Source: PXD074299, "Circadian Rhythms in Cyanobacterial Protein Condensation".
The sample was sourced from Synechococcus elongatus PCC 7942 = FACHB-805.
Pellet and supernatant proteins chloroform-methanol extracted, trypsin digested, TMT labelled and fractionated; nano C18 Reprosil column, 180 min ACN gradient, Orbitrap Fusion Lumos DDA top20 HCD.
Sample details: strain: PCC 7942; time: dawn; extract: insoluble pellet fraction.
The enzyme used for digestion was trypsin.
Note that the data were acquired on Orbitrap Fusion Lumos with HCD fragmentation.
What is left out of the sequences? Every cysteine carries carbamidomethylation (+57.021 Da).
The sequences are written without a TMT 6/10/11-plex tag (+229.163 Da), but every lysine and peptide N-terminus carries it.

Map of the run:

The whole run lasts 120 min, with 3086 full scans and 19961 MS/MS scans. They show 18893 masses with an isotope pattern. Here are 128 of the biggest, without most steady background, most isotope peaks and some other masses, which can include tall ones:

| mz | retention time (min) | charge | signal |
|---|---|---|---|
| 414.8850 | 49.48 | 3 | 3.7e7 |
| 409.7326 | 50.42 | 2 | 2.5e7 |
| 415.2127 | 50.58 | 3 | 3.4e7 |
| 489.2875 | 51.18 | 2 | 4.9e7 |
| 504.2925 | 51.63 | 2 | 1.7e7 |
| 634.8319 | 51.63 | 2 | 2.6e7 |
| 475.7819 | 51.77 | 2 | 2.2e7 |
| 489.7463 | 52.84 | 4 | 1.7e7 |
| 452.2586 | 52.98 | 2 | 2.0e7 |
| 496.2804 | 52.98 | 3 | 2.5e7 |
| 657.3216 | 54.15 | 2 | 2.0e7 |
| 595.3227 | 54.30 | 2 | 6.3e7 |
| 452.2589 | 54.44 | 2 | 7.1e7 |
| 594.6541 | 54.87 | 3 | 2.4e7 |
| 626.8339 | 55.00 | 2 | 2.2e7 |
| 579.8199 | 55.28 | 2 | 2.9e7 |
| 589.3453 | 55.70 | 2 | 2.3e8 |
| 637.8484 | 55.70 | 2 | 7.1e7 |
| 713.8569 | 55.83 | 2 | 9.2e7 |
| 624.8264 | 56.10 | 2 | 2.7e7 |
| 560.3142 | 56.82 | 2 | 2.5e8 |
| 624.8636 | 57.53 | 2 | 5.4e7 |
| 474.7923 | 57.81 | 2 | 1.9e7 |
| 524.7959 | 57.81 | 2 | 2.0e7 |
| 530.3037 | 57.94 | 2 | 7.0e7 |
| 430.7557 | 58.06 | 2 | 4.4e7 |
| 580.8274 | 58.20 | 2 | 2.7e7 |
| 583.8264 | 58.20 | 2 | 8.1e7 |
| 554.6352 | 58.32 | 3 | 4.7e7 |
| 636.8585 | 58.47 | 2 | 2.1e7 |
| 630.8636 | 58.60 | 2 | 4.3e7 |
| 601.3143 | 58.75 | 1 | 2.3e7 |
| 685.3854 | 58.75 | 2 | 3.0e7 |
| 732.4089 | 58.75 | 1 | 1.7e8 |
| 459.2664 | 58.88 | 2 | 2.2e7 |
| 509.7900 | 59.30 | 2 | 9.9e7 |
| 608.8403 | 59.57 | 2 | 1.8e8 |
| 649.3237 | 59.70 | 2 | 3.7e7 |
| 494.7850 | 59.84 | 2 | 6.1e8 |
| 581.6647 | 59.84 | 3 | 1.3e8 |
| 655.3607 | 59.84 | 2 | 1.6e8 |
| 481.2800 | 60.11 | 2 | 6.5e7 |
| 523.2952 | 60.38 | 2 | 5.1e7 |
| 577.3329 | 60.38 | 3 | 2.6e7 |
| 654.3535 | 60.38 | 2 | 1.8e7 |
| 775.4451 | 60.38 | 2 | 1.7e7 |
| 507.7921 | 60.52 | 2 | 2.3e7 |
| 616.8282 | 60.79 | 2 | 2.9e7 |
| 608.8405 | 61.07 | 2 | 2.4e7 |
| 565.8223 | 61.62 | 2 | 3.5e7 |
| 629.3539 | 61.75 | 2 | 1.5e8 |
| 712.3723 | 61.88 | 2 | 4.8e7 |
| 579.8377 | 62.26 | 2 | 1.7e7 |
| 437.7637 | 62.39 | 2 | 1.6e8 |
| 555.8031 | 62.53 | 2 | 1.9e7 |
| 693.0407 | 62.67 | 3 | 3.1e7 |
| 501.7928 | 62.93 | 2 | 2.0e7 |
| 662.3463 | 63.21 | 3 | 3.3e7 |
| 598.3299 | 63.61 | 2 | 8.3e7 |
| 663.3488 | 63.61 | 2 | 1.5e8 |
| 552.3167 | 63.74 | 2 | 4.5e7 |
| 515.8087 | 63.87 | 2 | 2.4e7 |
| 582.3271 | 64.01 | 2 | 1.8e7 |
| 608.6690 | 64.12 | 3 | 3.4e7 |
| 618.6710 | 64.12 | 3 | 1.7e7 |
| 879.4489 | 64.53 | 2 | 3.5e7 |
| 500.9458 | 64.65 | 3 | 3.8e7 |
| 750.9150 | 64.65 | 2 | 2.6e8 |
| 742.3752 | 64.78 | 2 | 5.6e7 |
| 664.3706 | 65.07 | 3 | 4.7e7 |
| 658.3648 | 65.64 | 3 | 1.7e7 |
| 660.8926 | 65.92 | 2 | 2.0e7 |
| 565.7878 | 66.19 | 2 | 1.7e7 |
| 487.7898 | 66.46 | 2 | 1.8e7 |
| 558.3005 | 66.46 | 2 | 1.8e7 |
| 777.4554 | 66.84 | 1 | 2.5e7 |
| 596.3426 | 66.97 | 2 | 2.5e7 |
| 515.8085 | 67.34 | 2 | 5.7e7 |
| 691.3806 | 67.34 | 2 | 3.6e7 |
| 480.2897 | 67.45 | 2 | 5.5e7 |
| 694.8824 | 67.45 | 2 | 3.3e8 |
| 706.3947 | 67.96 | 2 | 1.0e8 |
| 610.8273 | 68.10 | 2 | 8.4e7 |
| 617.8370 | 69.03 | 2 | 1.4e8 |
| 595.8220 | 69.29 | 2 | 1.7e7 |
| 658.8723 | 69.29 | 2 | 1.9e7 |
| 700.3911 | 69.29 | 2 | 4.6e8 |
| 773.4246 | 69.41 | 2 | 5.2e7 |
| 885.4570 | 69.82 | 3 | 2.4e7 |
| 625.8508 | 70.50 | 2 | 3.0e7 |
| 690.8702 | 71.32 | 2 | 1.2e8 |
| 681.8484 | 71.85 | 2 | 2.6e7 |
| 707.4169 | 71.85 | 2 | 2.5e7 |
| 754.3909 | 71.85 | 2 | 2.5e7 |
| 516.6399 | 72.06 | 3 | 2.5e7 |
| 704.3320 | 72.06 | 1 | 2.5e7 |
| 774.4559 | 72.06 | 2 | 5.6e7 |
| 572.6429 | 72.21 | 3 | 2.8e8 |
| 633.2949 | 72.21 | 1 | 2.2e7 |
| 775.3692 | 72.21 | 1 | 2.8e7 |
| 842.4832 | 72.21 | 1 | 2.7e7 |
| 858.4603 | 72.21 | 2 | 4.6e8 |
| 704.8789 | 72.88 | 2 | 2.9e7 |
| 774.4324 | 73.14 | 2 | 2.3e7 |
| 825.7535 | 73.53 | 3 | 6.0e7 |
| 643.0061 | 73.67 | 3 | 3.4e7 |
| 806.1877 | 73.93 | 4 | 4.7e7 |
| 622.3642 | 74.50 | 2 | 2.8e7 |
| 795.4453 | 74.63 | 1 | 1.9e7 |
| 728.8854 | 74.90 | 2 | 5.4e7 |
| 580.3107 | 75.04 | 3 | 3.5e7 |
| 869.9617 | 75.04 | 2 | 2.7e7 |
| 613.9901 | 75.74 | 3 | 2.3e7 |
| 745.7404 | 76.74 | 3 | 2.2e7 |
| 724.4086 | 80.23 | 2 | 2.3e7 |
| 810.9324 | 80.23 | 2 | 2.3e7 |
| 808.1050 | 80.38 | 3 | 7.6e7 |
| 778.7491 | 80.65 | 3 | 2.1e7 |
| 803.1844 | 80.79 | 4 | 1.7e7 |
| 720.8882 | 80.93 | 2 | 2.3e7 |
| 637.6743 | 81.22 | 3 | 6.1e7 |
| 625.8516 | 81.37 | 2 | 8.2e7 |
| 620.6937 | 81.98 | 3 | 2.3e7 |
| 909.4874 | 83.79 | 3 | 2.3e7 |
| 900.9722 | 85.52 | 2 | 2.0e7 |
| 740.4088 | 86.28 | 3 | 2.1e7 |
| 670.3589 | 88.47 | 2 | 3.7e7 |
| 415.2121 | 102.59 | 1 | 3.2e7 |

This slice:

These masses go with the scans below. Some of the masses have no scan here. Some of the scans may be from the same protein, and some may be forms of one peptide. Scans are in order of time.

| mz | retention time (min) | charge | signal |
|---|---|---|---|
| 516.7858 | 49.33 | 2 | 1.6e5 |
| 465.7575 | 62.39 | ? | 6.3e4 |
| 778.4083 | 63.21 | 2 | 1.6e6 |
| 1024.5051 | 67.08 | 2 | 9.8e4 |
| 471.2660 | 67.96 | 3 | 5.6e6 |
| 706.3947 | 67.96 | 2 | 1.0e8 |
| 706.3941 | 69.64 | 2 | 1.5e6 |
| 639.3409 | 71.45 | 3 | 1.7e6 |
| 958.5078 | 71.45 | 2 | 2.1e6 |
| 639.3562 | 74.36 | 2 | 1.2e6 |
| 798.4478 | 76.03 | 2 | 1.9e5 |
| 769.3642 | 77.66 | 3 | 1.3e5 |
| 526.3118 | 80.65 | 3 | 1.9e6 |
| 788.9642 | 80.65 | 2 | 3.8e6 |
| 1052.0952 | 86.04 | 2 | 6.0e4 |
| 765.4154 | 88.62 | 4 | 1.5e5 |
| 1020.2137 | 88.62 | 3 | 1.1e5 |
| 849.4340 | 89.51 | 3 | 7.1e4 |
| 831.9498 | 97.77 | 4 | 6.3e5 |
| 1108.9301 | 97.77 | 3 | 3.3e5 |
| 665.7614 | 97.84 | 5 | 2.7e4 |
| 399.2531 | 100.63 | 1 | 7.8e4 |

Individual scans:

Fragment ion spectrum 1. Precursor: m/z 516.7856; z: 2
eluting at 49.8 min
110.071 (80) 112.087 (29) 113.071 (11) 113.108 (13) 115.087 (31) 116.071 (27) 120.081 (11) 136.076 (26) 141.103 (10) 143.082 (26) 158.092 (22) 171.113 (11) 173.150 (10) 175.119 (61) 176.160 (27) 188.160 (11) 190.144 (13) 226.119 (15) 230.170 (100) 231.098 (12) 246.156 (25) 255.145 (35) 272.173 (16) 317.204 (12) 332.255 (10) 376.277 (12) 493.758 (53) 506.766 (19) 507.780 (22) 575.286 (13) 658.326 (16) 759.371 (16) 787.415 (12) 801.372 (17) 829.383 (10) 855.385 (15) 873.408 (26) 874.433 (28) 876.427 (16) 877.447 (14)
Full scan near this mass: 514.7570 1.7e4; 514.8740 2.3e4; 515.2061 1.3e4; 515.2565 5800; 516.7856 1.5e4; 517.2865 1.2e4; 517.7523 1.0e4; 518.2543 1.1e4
Interpreted peaks:
112.087  Imm-R-17
158.092  y1-17
175.119  y1
230.170  cleaved tag
246.156  y2
317.204  b1
507.780  parent-18^2+
787.415  b6
What it could be:
#1 SAAQAEAR (prob. 0.90)
Protein: Photosystem II lipoprotein Psb27 (psb27, Q31RE4)

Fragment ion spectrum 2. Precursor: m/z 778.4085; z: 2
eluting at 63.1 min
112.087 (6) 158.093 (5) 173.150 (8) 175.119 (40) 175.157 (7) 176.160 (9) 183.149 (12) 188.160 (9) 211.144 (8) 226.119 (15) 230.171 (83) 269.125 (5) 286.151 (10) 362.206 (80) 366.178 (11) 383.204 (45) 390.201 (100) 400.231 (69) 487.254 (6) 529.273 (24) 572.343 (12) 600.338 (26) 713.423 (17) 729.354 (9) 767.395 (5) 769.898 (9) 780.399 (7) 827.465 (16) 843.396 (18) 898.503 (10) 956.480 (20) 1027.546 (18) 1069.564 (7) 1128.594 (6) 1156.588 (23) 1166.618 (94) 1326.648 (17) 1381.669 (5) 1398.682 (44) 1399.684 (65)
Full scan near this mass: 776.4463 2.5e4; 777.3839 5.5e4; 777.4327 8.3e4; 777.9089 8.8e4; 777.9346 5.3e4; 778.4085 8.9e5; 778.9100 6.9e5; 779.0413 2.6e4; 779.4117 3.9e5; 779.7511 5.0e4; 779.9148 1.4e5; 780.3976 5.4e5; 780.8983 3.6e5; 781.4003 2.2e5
Interpreted peaks:
112.087  Imm-R-17
158.093  y1-17
175.119  y1
183.149  int. PI-28
211.144  int. PI
226.119  int. PQ
230.171  cleaved tag
286.151  y2-17
362.206  a1
383.204  y3-17
390.201  b1
400.231  y3
487.254  b2
529.273  y4
572.343  a3
600.338  b3
713.423  b4
729.354  y6
769.898  parent-17^2+
827.465  b5
843.396  y7
898.503  b6
956.480  y8
1027.546  b7
1069.564  y9
1128.594  a8
1156.588  b8
1166.618  y10
What it could be:
#1 CPILNAEEPQR (prob. 0.99)
Protein: Arginine--tRNA ligase (argS, Q8KPU9)

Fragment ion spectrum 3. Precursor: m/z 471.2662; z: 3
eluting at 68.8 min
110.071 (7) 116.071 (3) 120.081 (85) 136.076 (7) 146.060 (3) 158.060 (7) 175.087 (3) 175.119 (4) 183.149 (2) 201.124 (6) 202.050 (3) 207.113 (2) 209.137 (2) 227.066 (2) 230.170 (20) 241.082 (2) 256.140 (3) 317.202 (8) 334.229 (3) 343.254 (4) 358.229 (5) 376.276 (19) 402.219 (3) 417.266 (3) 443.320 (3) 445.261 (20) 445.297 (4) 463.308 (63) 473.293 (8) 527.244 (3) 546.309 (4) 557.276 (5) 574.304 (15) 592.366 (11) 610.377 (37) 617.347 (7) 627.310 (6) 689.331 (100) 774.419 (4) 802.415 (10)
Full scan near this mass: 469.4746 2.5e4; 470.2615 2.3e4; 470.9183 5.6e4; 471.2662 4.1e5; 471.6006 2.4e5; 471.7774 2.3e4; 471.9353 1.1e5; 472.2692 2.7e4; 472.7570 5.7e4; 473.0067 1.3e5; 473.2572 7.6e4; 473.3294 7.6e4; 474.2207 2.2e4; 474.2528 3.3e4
Interpreted peaks:
120.081  Imm-F
230.170  cleaved tag
317.202  b1
376.276  y1
417.266  a2
445.261  b2
445.297  y2-18
463.308  y2
546.309  a3
557.276  b3-17
574.304  b3
592.366  y3-18
610.377  y3
689.331  b4
774.419  a5
802.415  b5
What it could be:
#1 SQEDIFSK (prob. 0.99)
Protein: Acyl carrier protein (acpP, Q31QV1)

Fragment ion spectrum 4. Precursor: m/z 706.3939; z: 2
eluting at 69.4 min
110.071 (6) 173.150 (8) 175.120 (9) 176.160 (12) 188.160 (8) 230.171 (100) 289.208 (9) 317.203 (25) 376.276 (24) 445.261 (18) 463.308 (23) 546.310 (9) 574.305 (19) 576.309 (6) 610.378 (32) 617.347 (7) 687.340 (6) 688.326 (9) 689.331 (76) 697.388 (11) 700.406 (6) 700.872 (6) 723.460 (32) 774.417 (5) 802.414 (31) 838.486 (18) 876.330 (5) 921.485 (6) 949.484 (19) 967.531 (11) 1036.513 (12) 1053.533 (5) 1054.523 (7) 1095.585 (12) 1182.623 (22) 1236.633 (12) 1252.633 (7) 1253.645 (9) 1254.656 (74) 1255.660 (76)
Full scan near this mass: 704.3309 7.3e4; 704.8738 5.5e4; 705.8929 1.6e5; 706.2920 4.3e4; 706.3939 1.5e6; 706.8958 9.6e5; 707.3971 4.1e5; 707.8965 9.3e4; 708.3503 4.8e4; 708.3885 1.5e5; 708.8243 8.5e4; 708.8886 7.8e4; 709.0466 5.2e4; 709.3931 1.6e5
Same neutral mass as scan 3, in a different charge state. Recurring here: that scan's b1, b2, b3, b4, b5, y1, y2 and y3.
Interpreted peaks:
230.171  cleaved tag
289.208  a1
317.203  b1
376.276  y1
445.261  b2
463.308  y2
546.310  a3
574.305  b3
610.378  y3
689.331  b4
697.388  parent-18^2+
723.460  y4
774.417  a5
802.414  b5
838.486  y5
921.485  a6
949.484  b6
967.531  y6
1036.513  b7
1095.585  y7
What it could be:
#1 SQEDIFSK (prob. 0.99)
Protein: Acyl carrier protein (acpP, Q31QV1)

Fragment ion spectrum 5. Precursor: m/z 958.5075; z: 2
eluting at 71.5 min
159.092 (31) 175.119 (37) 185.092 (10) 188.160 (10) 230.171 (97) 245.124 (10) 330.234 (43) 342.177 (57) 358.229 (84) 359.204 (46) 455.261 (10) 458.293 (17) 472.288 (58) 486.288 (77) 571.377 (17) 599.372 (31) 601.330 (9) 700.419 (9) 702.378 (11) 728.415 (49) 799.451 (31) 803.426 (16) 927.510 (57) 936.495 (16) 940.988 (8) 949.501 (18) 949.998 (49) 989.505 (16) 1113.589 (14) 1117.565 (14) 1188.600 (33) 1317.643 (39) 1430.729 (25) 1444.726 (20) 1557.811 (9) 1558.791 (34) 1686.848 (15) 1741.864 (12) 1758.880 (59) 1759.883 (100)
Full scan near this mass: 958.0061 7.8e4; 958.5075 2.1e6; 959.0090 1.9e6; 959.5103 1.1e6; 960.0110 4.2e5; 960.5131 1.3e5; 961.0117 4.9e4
Interpreted peaks:
159.092  Imm-W
175.119  y1
185.092  int. PS
230.171  cleaved tag
245.124  y2-17
330.234  a1
342.177  y3-17
358.229  b1
359.204  y3
455.261  y4-17
458.293  a2
472.288  y4
486.288  b2
571.377  a3
599.372  b3
601.330  y5
700.419  a4
702.378  y6
728.415  b4
799.451  b5
803.426  y7
927.510  b6
949.501  parent-18^2+
949.998  parent-17^2+
989.505  y8
1113.589  b7
1117.565  y9
1188.600  y10
1317.643  y11
1430.729  y12
1444.726  b10
1557.811  b11
1558.791  y13
What it could be:
#1 QQIEAQWTTELPSR (prob. 0.99)
Protein: Protein serine/threonine phosphatase (Synpcc7942_1515, Q31N24)

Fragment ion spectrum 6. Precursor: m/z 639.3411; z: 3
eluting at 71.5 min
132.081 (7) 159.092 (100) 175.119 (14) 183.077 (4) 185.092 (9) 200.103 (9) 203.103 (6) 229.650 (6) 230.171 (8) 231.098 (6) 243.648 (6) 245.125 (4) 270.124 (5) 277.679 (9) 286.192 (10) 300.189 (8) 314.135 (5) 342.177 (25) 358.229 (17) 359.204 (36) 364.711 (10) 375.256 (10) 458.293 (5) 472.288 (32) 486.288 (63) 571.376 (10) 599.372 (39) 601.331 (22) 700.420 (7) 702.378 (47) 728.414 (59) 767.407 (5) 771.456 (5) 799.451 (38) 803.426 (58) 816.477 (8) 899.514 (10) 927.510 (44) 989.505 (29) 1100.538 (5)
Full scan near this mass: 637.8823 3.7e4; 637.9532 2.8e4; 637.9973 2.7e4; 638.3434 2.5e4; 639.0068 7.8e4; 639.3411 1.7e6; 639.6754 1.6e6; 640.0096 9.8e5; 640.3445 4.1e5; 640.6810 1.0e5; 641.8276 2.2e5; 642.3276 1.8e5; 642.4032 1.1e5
The same neutral mass as scan 5, in a different charge state and at about the same time. The peaks in common include scan 5's b6, y1, y3, y4, y5, y6, y7 and y8.
Interpreted peaks:
159.092  Imm-W
175.119  y1
185.092  int. PS
200.103  int. AQ
203.103  int. TT
230.171  cleaved tag
231.098  int. TE
245.125  y2-17
342.177  y3-17
358.229  b1
359.204  y3
458.293  a2
472.288  y4
486.288  b2
571.376  a3
599.372  b3
601.331  y5
700.420  a4
702.378  y6
728.414  b4
771.456  a5
799.451  b5
803.426  y7
899.514  a6
927.510  b6
989.505  y8
1100.538  y9-17
What it could be:
#1 QQIEAQWTTELPSR (prob. 0.99)
Protein: Protein serine/threonine phosphatase (Synpcc7942_1515, Q31N24)

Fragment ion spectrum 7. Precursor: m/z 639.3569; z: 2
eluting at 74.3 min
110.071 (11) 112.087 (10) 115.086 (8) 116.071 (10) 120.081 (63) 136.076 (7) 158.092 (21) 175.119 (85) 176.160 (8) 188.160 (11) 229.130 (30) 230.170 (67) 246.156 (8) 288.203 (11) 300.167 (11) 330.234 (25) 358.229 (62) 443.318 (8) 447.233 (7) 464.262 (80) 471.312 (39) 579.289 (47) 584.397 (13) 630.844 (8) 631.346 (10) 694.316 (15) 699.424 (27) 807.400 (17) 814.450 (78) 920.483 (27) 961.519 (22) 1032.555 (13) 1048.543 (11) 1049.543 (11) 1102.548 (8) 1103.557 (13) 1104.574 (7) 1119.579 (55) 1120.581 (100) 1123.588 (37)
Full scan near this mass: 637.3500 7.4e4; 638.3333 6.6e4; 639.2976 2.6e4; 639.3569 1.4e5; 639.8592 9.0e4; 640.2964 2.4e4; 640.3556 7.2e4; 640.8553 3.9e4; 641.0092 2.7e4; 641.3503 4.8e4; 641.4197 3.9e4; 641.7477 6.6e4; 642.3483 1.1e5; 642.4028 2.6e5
Interpreted peaks:
112.087  Imm-R-17
120.081  Imm-F
158.092  y1-17
175.119  y1
229.130  y2-17
230.170  cleaved tag
246.156  y2
300.167  y3-17
330.234  a1
358.229  b1
443.318  a2
447.233  y4-17
464.262  y4
471.312  b2
579.289  y5
584.397  b3
630.844  parent-17^2+
631.346  parent-17^2+ M+1
694.316  y6
699.424  b4
807.400  y7
814.450  b5
920.483  y8
961.519  b6
1032.555  b7
What it could be:
#1 QLIN(deam)DFAAR (prob. 0.99)
Protein: Photosystem II lipoprotein Psb27 (psb27, Q31RE4)

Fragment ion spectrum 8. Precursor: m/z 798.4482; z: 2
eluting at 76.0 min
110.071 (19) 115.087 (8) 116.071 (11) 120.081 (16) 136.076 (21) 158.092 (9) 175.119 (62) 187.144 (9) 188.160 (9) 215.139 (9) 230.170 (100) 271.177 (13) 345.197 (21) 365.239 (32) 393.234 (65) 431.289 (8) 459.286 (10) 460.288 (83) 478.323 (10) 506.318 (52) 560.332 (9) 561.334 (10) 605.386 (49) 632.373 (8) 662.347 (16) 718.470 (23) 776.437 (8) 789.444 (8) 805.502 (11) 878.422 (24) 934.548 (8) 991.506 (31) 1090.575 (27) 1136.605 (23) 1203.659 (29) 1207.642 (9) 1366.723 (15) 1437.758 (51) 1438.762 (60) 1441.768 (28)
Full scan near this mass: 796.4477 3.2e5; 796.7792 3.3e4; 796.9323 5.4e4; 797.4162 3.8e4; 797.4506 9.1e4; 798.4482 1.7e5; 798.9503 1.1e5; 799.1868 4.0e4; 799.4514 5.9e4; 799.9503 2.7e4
Interpreted peaks:
136.076  Imm-Y
158.092  y1-17
175.119  y1
187.144  int. TL-28
215.139  int. TL
230.170  cleaved tag
271.177  y2-17
365.239  a1
393.234  b1
460.288  y4
478.323  a2
506.318  b2
605.386  b3
662.347  y6
718.470  b4
789.444  parent-18^2+
805.502  b5
878.422  y8
934.548  b6
991.506  y9
1090.575  y10
1136.605  b8
1203.659  y11
1207.642  b9
What it could be:
#1 YLVLSESDATLR (prob. 0.99)
Protein: DUF3352 domain-containing protein (Synpcc7942_0687, Q31QF0)

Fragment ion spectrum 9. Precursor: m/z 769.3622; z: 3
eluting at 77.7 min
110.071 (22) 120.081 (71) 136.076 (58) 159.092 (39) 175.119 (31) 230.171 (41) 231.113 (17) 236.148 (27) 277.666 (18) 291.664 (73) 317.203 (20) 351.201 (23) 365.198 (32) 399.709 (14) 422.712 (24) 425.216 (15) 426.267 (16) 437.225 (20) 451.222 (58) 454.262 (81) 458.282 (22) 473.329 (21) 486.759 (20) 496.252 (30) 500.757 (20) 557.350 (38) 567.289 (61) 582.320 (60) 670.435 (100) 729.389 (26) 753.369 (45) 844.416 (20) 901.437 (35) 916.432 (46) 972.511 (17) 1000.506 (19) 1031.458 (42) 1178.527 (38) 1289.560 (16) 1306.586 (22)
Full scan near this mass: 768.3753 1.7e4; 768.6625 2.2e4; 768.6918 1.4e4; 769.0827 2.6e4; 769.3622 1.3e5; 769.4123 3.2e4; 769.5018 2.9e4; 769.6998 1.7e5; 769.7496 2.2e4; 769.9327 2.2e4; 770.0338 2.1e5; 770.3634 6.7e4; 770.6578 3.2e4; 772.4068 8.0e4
Interpreted peaks:
110.071  Imm-H
120.081  Imm-F
136.076  Imm-Y
159.092  Imm-W
175.119  y1
230.171  cleaved tag
291.664  b3^2+
317.203  b1
365.198  b4^2+
422.712  b5^2+
425.216  y3
426.267  a2
451.222  b6^2+
454.262  b2
496.252  y4
500.757  b7^2+
567.289  y5
582.320  b3
729.389  b4
753.369  y6
844.416  b5
901.437  b6
916.432  y7
972.511  a7
1000.506  b7
1031.458  y8
1178.527  y9
1289.560  y10-17
1306.586  y10
What it could be:
#1 SHQFN(deam)GVQFDYWAAYSR (prob. 0.99)
Protein: Dihydroorotase (Synpcc7942_0486, Q31R01)

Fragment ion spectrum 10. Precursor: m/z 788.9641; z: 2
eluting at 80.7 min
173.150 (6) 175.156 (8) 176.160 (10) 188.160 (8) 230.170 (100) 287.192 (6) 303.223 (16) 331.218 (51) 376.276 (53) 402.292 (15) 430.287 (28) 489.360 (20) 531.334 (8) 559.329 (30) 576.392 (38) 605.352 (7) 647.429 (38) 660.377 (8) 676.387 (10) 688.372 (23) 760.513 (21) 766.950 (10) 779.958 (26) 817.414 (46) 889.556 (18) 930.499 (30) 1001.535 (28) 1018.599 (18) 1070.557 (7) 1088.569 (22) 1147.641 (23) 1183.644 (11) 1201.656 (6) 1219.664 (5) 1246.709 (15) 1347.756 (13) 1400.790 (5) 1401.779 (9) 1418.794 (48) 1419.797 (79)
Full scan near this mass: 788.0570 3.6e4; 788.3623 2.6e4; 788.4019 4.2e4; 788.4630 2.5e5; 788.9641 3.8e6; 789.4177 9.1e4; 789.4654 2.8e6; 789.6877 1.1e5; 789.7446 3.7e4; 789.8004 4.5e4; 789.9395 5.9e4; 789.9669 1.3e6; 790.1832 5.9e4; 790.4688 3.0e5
Interpreted peaks:
230.170  cleaved tag
303.223  a1
331.218  b1
376.276  y1
402.292  a2
430.287  b2
489.360  y2
531.334  a3
559.329  b3
576.392  y3
647.429  y4
660.377  a4
688.372  b4
760.513  y5
779.958  parent-18^2+
817.414  b5
889.556  y6
930.499  b6
1001.535  b7
1018.599  y7
1070.557  b8-18
1088.569  b8
1147.641  y8
1183.644  b9-18
1201.656  b9
1246.709  y9
What it could be:
#1 TVEEELASLK (prob. 0.99)
Protein: Response regulator receiver domain protein (CheY-like) (Synpcc7942_1110, Q31P79)

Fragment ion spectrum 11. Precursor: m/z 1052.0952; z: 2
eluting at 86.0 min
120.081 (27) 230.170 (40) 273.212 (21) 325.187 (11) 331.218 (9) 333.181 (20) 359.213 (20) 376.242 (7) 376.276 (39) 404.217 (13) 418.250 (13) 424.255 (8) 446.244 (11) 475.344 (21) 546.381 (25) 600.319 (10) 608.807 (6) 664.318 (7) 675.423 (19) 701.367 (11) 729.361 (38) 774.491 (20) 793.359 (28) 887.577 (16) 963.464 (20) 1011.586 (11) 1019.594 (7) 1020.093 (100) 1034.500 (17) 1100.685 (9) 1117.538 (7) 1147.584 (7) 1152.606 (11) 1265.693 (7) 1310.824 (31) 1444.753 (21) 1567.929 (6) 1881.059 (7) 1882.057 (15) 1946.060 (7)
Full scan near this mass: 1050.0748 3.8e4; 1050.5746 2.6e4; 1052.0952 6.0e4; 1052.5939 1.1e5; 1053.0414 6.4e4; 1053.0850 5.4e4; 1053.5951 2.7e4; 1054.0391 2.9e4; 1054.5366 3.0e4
Interpreted peaks:
230.170  cleaved tag
325.187  int. PLN
331.218  a1
359.213  b1
376.276  y1
418.250  a2
424.255  int. PLNV
446.244  b2
475.344  y2
546.381  y3
600.319  b4-64
664.318  b4
675.423  y4
729.361  b5-64
774.491  y5
793.359  b5
887.577  y6
1020.093  parent-64^2+
1100.685  y8
1117.538  b8
1152.606  b9-64
1265.693  b10-64
1310.824  y10
What it could be:
#1 ESM(ox)AEPLNVIVEAVK (prob. 0.99)
Protein: Cell shape-determining protein MreB (mreB, Q31RI7)

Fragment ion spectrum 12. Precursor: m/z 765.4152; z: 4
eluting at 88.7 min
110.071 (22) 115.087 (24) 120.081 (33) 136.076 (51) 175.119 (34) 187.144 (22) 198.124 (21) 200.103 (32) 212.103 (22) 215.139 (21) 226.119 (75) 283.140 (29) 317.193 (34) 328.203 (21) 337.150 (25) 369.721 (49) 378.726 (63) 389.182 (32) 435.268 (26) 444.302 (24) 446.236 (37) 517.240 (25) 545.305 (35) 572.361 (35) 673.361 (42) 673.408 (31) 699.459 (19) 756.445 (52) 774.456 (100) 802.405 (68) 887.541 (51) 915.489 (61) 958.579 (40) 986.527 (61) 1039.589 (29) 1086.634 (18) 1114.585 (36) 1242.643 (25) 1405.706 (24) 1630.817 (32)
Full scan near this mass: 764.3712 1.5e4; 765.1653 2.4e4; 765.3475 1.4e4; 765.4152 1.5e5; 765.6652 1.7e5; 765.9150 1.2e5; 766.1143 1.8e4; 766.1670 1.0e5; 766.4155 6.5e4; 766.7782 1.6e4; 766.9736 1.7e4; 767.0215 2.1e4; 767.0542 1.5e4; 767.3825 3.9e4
Interpreted peaks:
136.076  Imm-Y
175.119  y1
187.144  int. TI-28
198.124  int. QP-28
200.103  int. AQ
215.139  int. TI
226.119  int. QP
317.193  y3
389.182  int. PQY
444.302  b2
446.236  y4
517.240  int. QPQY
545.305  y5
572.361  b3
673.361  y6
673.408  b4
756.445  b5-18
774.456  b5
802.405  y7
887.541  b6
915.489  y8
958.579  b7
986.527  y9
1086.634  b8
1114.585  y10
1242.643  y11
1405.706  y12
1630.817  y14
What it could be:
#1 TLQTTIAQTLQPQYQQALEQVEAAR (prob. 0.99)
Protein: Chromosome partition protein Smc (smc, Q5N0D2)

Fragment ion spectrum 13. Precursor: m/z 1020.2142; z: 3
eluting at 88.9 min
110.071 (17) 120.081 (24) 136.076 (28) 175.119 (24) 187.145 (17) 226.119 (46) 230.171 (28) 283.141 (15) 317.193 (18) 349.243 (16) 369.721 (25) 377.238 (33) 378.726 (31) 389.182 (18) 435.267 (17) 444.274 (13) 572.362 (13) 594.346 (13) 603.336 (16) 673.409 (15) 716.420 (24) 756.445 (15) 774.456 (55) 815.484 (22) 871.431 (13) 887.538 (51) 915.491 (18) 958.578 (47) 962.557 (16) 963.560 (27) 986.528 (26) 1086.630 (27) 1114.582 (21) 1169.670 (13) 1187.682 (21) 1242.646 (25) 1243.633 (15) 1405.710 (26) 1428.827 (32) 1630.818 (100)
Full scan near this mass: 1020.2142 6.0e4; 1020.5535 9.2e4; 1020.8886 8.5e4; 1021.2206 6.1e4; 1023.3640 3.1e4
Same neutral mass as scan 12, at another charge and at about the same time. Shared peaks include scan 12's y1, y3, y8, y9, y10, y11, y12 and y14.
Interpreted peaks:
136.076  Imm-Y
175.119  y1
226.119  int. QP
230.171  cleaved tag
317.193  y3
389.182  int. PQY
572.362  b3
673.409  b4
756.445  b5-18
774.456  b5
871.431  y15-17^2+
887.538  b6
915.491  y8
958.578  b7
986.528  y9
1086.630  b8
1114.582  y10
1169.670  b9-18
1187.682  b9
1242.646  y11
1243.633  y11 M+1
1405.710  y12
1428.827  b11
1630.818  y14
What it could be:
#1 TLQTTIAQTLQPQYQQALEQVEAAR (prob. 0.99)
Protein: Chromosome partition protein Smc (smc, Q5N0D2)

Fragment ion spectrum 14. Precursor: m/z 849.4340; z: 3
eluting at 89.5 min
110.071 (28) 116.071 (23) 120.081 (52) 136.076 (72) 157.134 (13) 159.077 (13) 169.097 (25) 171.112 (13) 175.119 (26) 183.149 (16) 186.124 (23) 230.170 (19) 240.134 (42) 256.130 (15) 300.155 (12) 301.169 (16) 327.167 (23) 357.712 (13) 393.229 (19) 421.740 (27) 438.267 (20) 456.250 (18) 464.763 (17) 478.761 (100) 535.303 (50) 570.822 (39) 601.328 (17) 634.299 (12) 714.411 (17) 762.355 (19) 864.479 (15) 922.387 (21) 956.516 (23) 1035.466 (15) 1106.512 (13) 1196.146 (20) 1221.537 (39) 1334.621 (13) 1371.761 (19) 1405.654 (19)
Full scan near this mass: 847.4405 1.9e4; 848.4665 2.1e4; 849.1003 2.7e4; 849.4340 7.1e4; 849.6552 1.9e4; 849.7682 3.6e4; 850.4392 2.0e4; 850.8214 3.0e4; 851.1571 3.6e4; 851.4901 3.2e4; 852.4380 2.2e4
Interpreted peaks:
110.071  Imm-H
136.076  Imm-Y
175.119  y1
230.170  cleaved tag
300.155  int. AID
301.169  b3^2+
357.712  b4^2+
393.229  b5^2+
421.740  b6^2+
438.267  b2
478.761  b7^2+
535.303  b8^2+
570.822  b9^2+
601.328  b3
634.299  y5
714.411  b4
762.355  y6
922.387  y7
956.516  b7
1035.466  y8
1106.512  y9
1221.537  y10
1334.621  y11
1405.654  y12
What it could be:
#1 AHYLAGNLAAIDALCQALCDR picked at isotope +1 (prob. 0.99)
Protein: Cobaltochelatase (cobN, A0A0H3K2Z3)

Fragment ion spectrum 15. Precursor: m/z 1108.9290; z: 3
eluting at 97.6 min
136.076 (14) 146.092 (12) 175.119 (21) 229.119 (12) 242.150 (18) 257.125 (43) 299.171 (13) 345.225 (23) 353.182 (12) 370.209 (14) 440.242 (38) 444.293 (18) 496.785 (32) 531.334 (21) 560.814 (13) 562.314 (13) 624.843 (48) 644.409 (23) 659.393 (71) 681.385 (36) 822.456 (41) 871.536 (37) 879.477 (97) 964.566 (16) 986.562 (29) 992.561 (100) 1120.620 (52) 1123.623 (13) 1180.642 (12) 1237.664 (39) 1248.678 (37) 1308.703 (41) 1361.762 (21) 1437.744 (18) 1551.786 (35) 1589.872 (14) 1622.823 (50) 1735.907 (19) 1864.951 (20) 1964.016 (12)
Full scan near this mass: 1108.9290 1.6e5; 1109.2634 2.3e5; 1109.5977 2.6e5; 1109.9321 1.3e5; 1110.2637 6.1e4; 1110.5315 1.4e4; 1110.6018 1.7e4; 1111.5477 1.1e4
Interpreted peaks:
136.076  Imm-Y
175.119  y1
229.119  int. VE
242.150  int. LQ
257.125  int. QQ
299.171  int. GIQ
345.225  y3
370.209  int. IQQ
444.293  y4
531.334  b3
562.314  y10^2+
644.409  y6
659.393  b4
822.456  b5
871.536  y8
879.477  b6
964.566  a7
986.562  y9
992.561  b7
1120.620  b8
1123.623  y10
1180.642  y11
1237.664  y12
1248.678  b9
1308.703  y13
1361.762  b10
1437.744  y14
1551.786  y15
1589.872  b12
1622.823  y16
1735.907  y17
1864.951  y18
1964.016  y19
What it could be:
#1 TSLQYGIQQLVEIANEAGGHDNITVVAVR (prob. 0.99)
Protein: Protein serine/threonine phosphatase (Synpcc7942_1515, Q31N24)

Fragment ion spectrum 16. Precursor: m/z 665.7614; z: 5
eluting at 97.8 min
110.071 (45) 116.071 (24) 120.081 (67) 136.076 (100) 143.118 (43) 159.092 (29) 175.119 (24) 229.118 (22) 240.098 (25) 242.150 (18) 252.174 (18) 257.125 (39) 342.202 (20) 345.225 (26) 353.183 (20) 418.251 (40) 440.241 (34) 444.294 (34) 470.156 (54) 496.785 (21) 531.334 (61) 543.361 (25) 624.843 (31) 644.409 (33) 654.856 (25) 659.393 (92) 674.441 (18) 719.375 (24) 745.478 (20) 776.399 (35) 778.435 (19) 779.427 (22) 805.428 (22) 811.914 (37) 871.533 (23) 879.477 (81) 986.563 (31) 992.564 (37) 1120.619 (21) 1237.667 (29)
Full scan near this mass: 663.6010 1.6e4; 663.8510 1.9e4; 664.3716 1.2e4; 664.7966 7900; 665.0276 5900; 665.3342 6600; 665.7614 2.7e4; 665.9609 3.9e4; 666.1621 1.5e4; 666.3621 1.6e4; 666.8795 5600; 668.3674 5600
Same neutral mass as scan 15, at another charge and at about the same time. Shared peaks include scan 15's b8, y1, y3, y4, y6, y8, y9 and y12.
Interpreted peaks:
110.071  Imm-H
136.076  Imm-Y
175.119  y1
229.118  int. VE
242.150  int. LQ
257.125  int. QQ
342.202  int. LVE
345.225  y3
418.251  b2
444.294  y4
531.334  b3
543.361  y5
644.409  y6
654.856  y13^2+
659.393  b4
719.375  y14^2+
776.399  y15^2+
805.428  b5-17
811.914  y16^2+
871.533  y8
879.477  b6
986.563  y9
992.564  b7
1120.619  b8
1237.667  y12
What it could be:
#1 TSLQYGIQQLVEIANEAGGHDNITVVAVR (prob. 0.99)
Protein: Protein serine/threonine phosphatase (Synpcc7942_1515, Q31N24)

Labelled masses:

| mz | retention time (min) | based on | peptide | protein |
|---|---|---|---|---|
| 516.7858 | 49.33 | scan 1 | SAAQAEAR | psb27 |
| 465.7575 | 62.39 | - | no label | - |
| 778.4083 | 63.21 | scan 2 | CPILNAEEPQR | argS |
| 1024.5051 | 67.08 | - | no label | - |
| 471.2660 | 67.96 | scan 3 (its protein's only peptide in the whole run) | SQEDIFSK | acpP (rests on one peptide) |
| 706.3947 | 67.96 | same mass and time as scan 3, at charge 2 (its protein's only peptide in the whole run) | SQEDIFSK | acpP (rests on one peptide) |
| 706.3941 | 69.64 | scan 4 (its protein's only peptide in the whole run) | SQEDIFSK | acpP (rests on one peptide) |
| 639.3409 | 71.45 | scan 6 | QQIEAQWTTELPSR | Protein serine/threonine phosphatase (Q31N24) |
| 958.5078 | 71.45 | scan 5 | QQIEAQWTTELPSR | Protein serine/threonine phosphatase (Q31N24) |
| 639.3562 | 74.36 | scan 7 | QLIN(deam)DFAAR | psb27 |
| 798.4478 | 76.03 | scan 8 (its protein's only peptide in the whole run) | YLVLSESDATLR | DUF3352 domain-containing protein (Q31QF0) (rests on one peptide) |
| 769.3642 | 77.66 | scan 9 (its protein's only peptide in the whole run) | SHQFN(deam)GVQFDYWAAYSR | Dihydroorotase (Q31R01) (rests on one peptide) |
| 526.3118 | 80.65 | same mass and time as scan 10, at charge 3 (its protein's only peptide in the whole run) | TVEEELASLK | Response regulator receiver domain protein (CheY-like) (Q31P79) (rests on one peptide) |
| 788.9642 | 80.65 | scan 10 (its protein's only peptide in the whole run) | TVEEELASLK | Response regulator receiver domain protein (CheY-like) (Q31P79) (rests on one peptide) |
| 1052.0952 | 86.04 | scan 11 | ESM(ox)AEPLNVIVEAVK | mreB |
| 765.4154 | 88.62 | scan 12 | TLQTTIAQTLQPQYQQALEQVEAAR | smc |
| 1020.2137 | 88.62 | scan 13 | TLQTTIAQTLQPQYQQALEQVEAAR | smc |
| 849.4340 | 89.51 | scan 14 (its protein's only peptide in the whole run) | AHYLAGNLAAIDALCQALCDR picked at isotope +1 | cobN (rests on one peptide) |
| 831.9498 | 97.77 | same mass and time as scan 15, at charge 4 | TSLQYGIQQLVEIANEAGGHDNITVVAVR | Protein serine/threonine phosphatase (Q31N24) |
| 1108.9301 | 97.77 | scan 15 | TSLQYGIQQLVEIANEAGGHDNITVVAVR | Protein serine/threonine phosphatase (Q31N24) |
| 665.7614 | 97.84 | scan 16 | TSLQYGIQQLVEIANEAGGHDNITVVAVR | Protein serine/threonine phosphatase (Q31N24) |
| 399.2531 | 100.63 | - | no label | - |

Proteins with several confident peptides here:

- Scans 1 and 7: 2 peptides of Photosystem II lipoprotein Psb27 (psb27, Q31RE4). These scans cover residues 59-75 of its 133 residues.
- Scans 5, 6, 15 and 16: 2 peptides of Protein serine/threonine phosphatase (Synpcc7942_1515, Q31N24). These scans cover residues 97-110 and 260-288 of its 299 residues.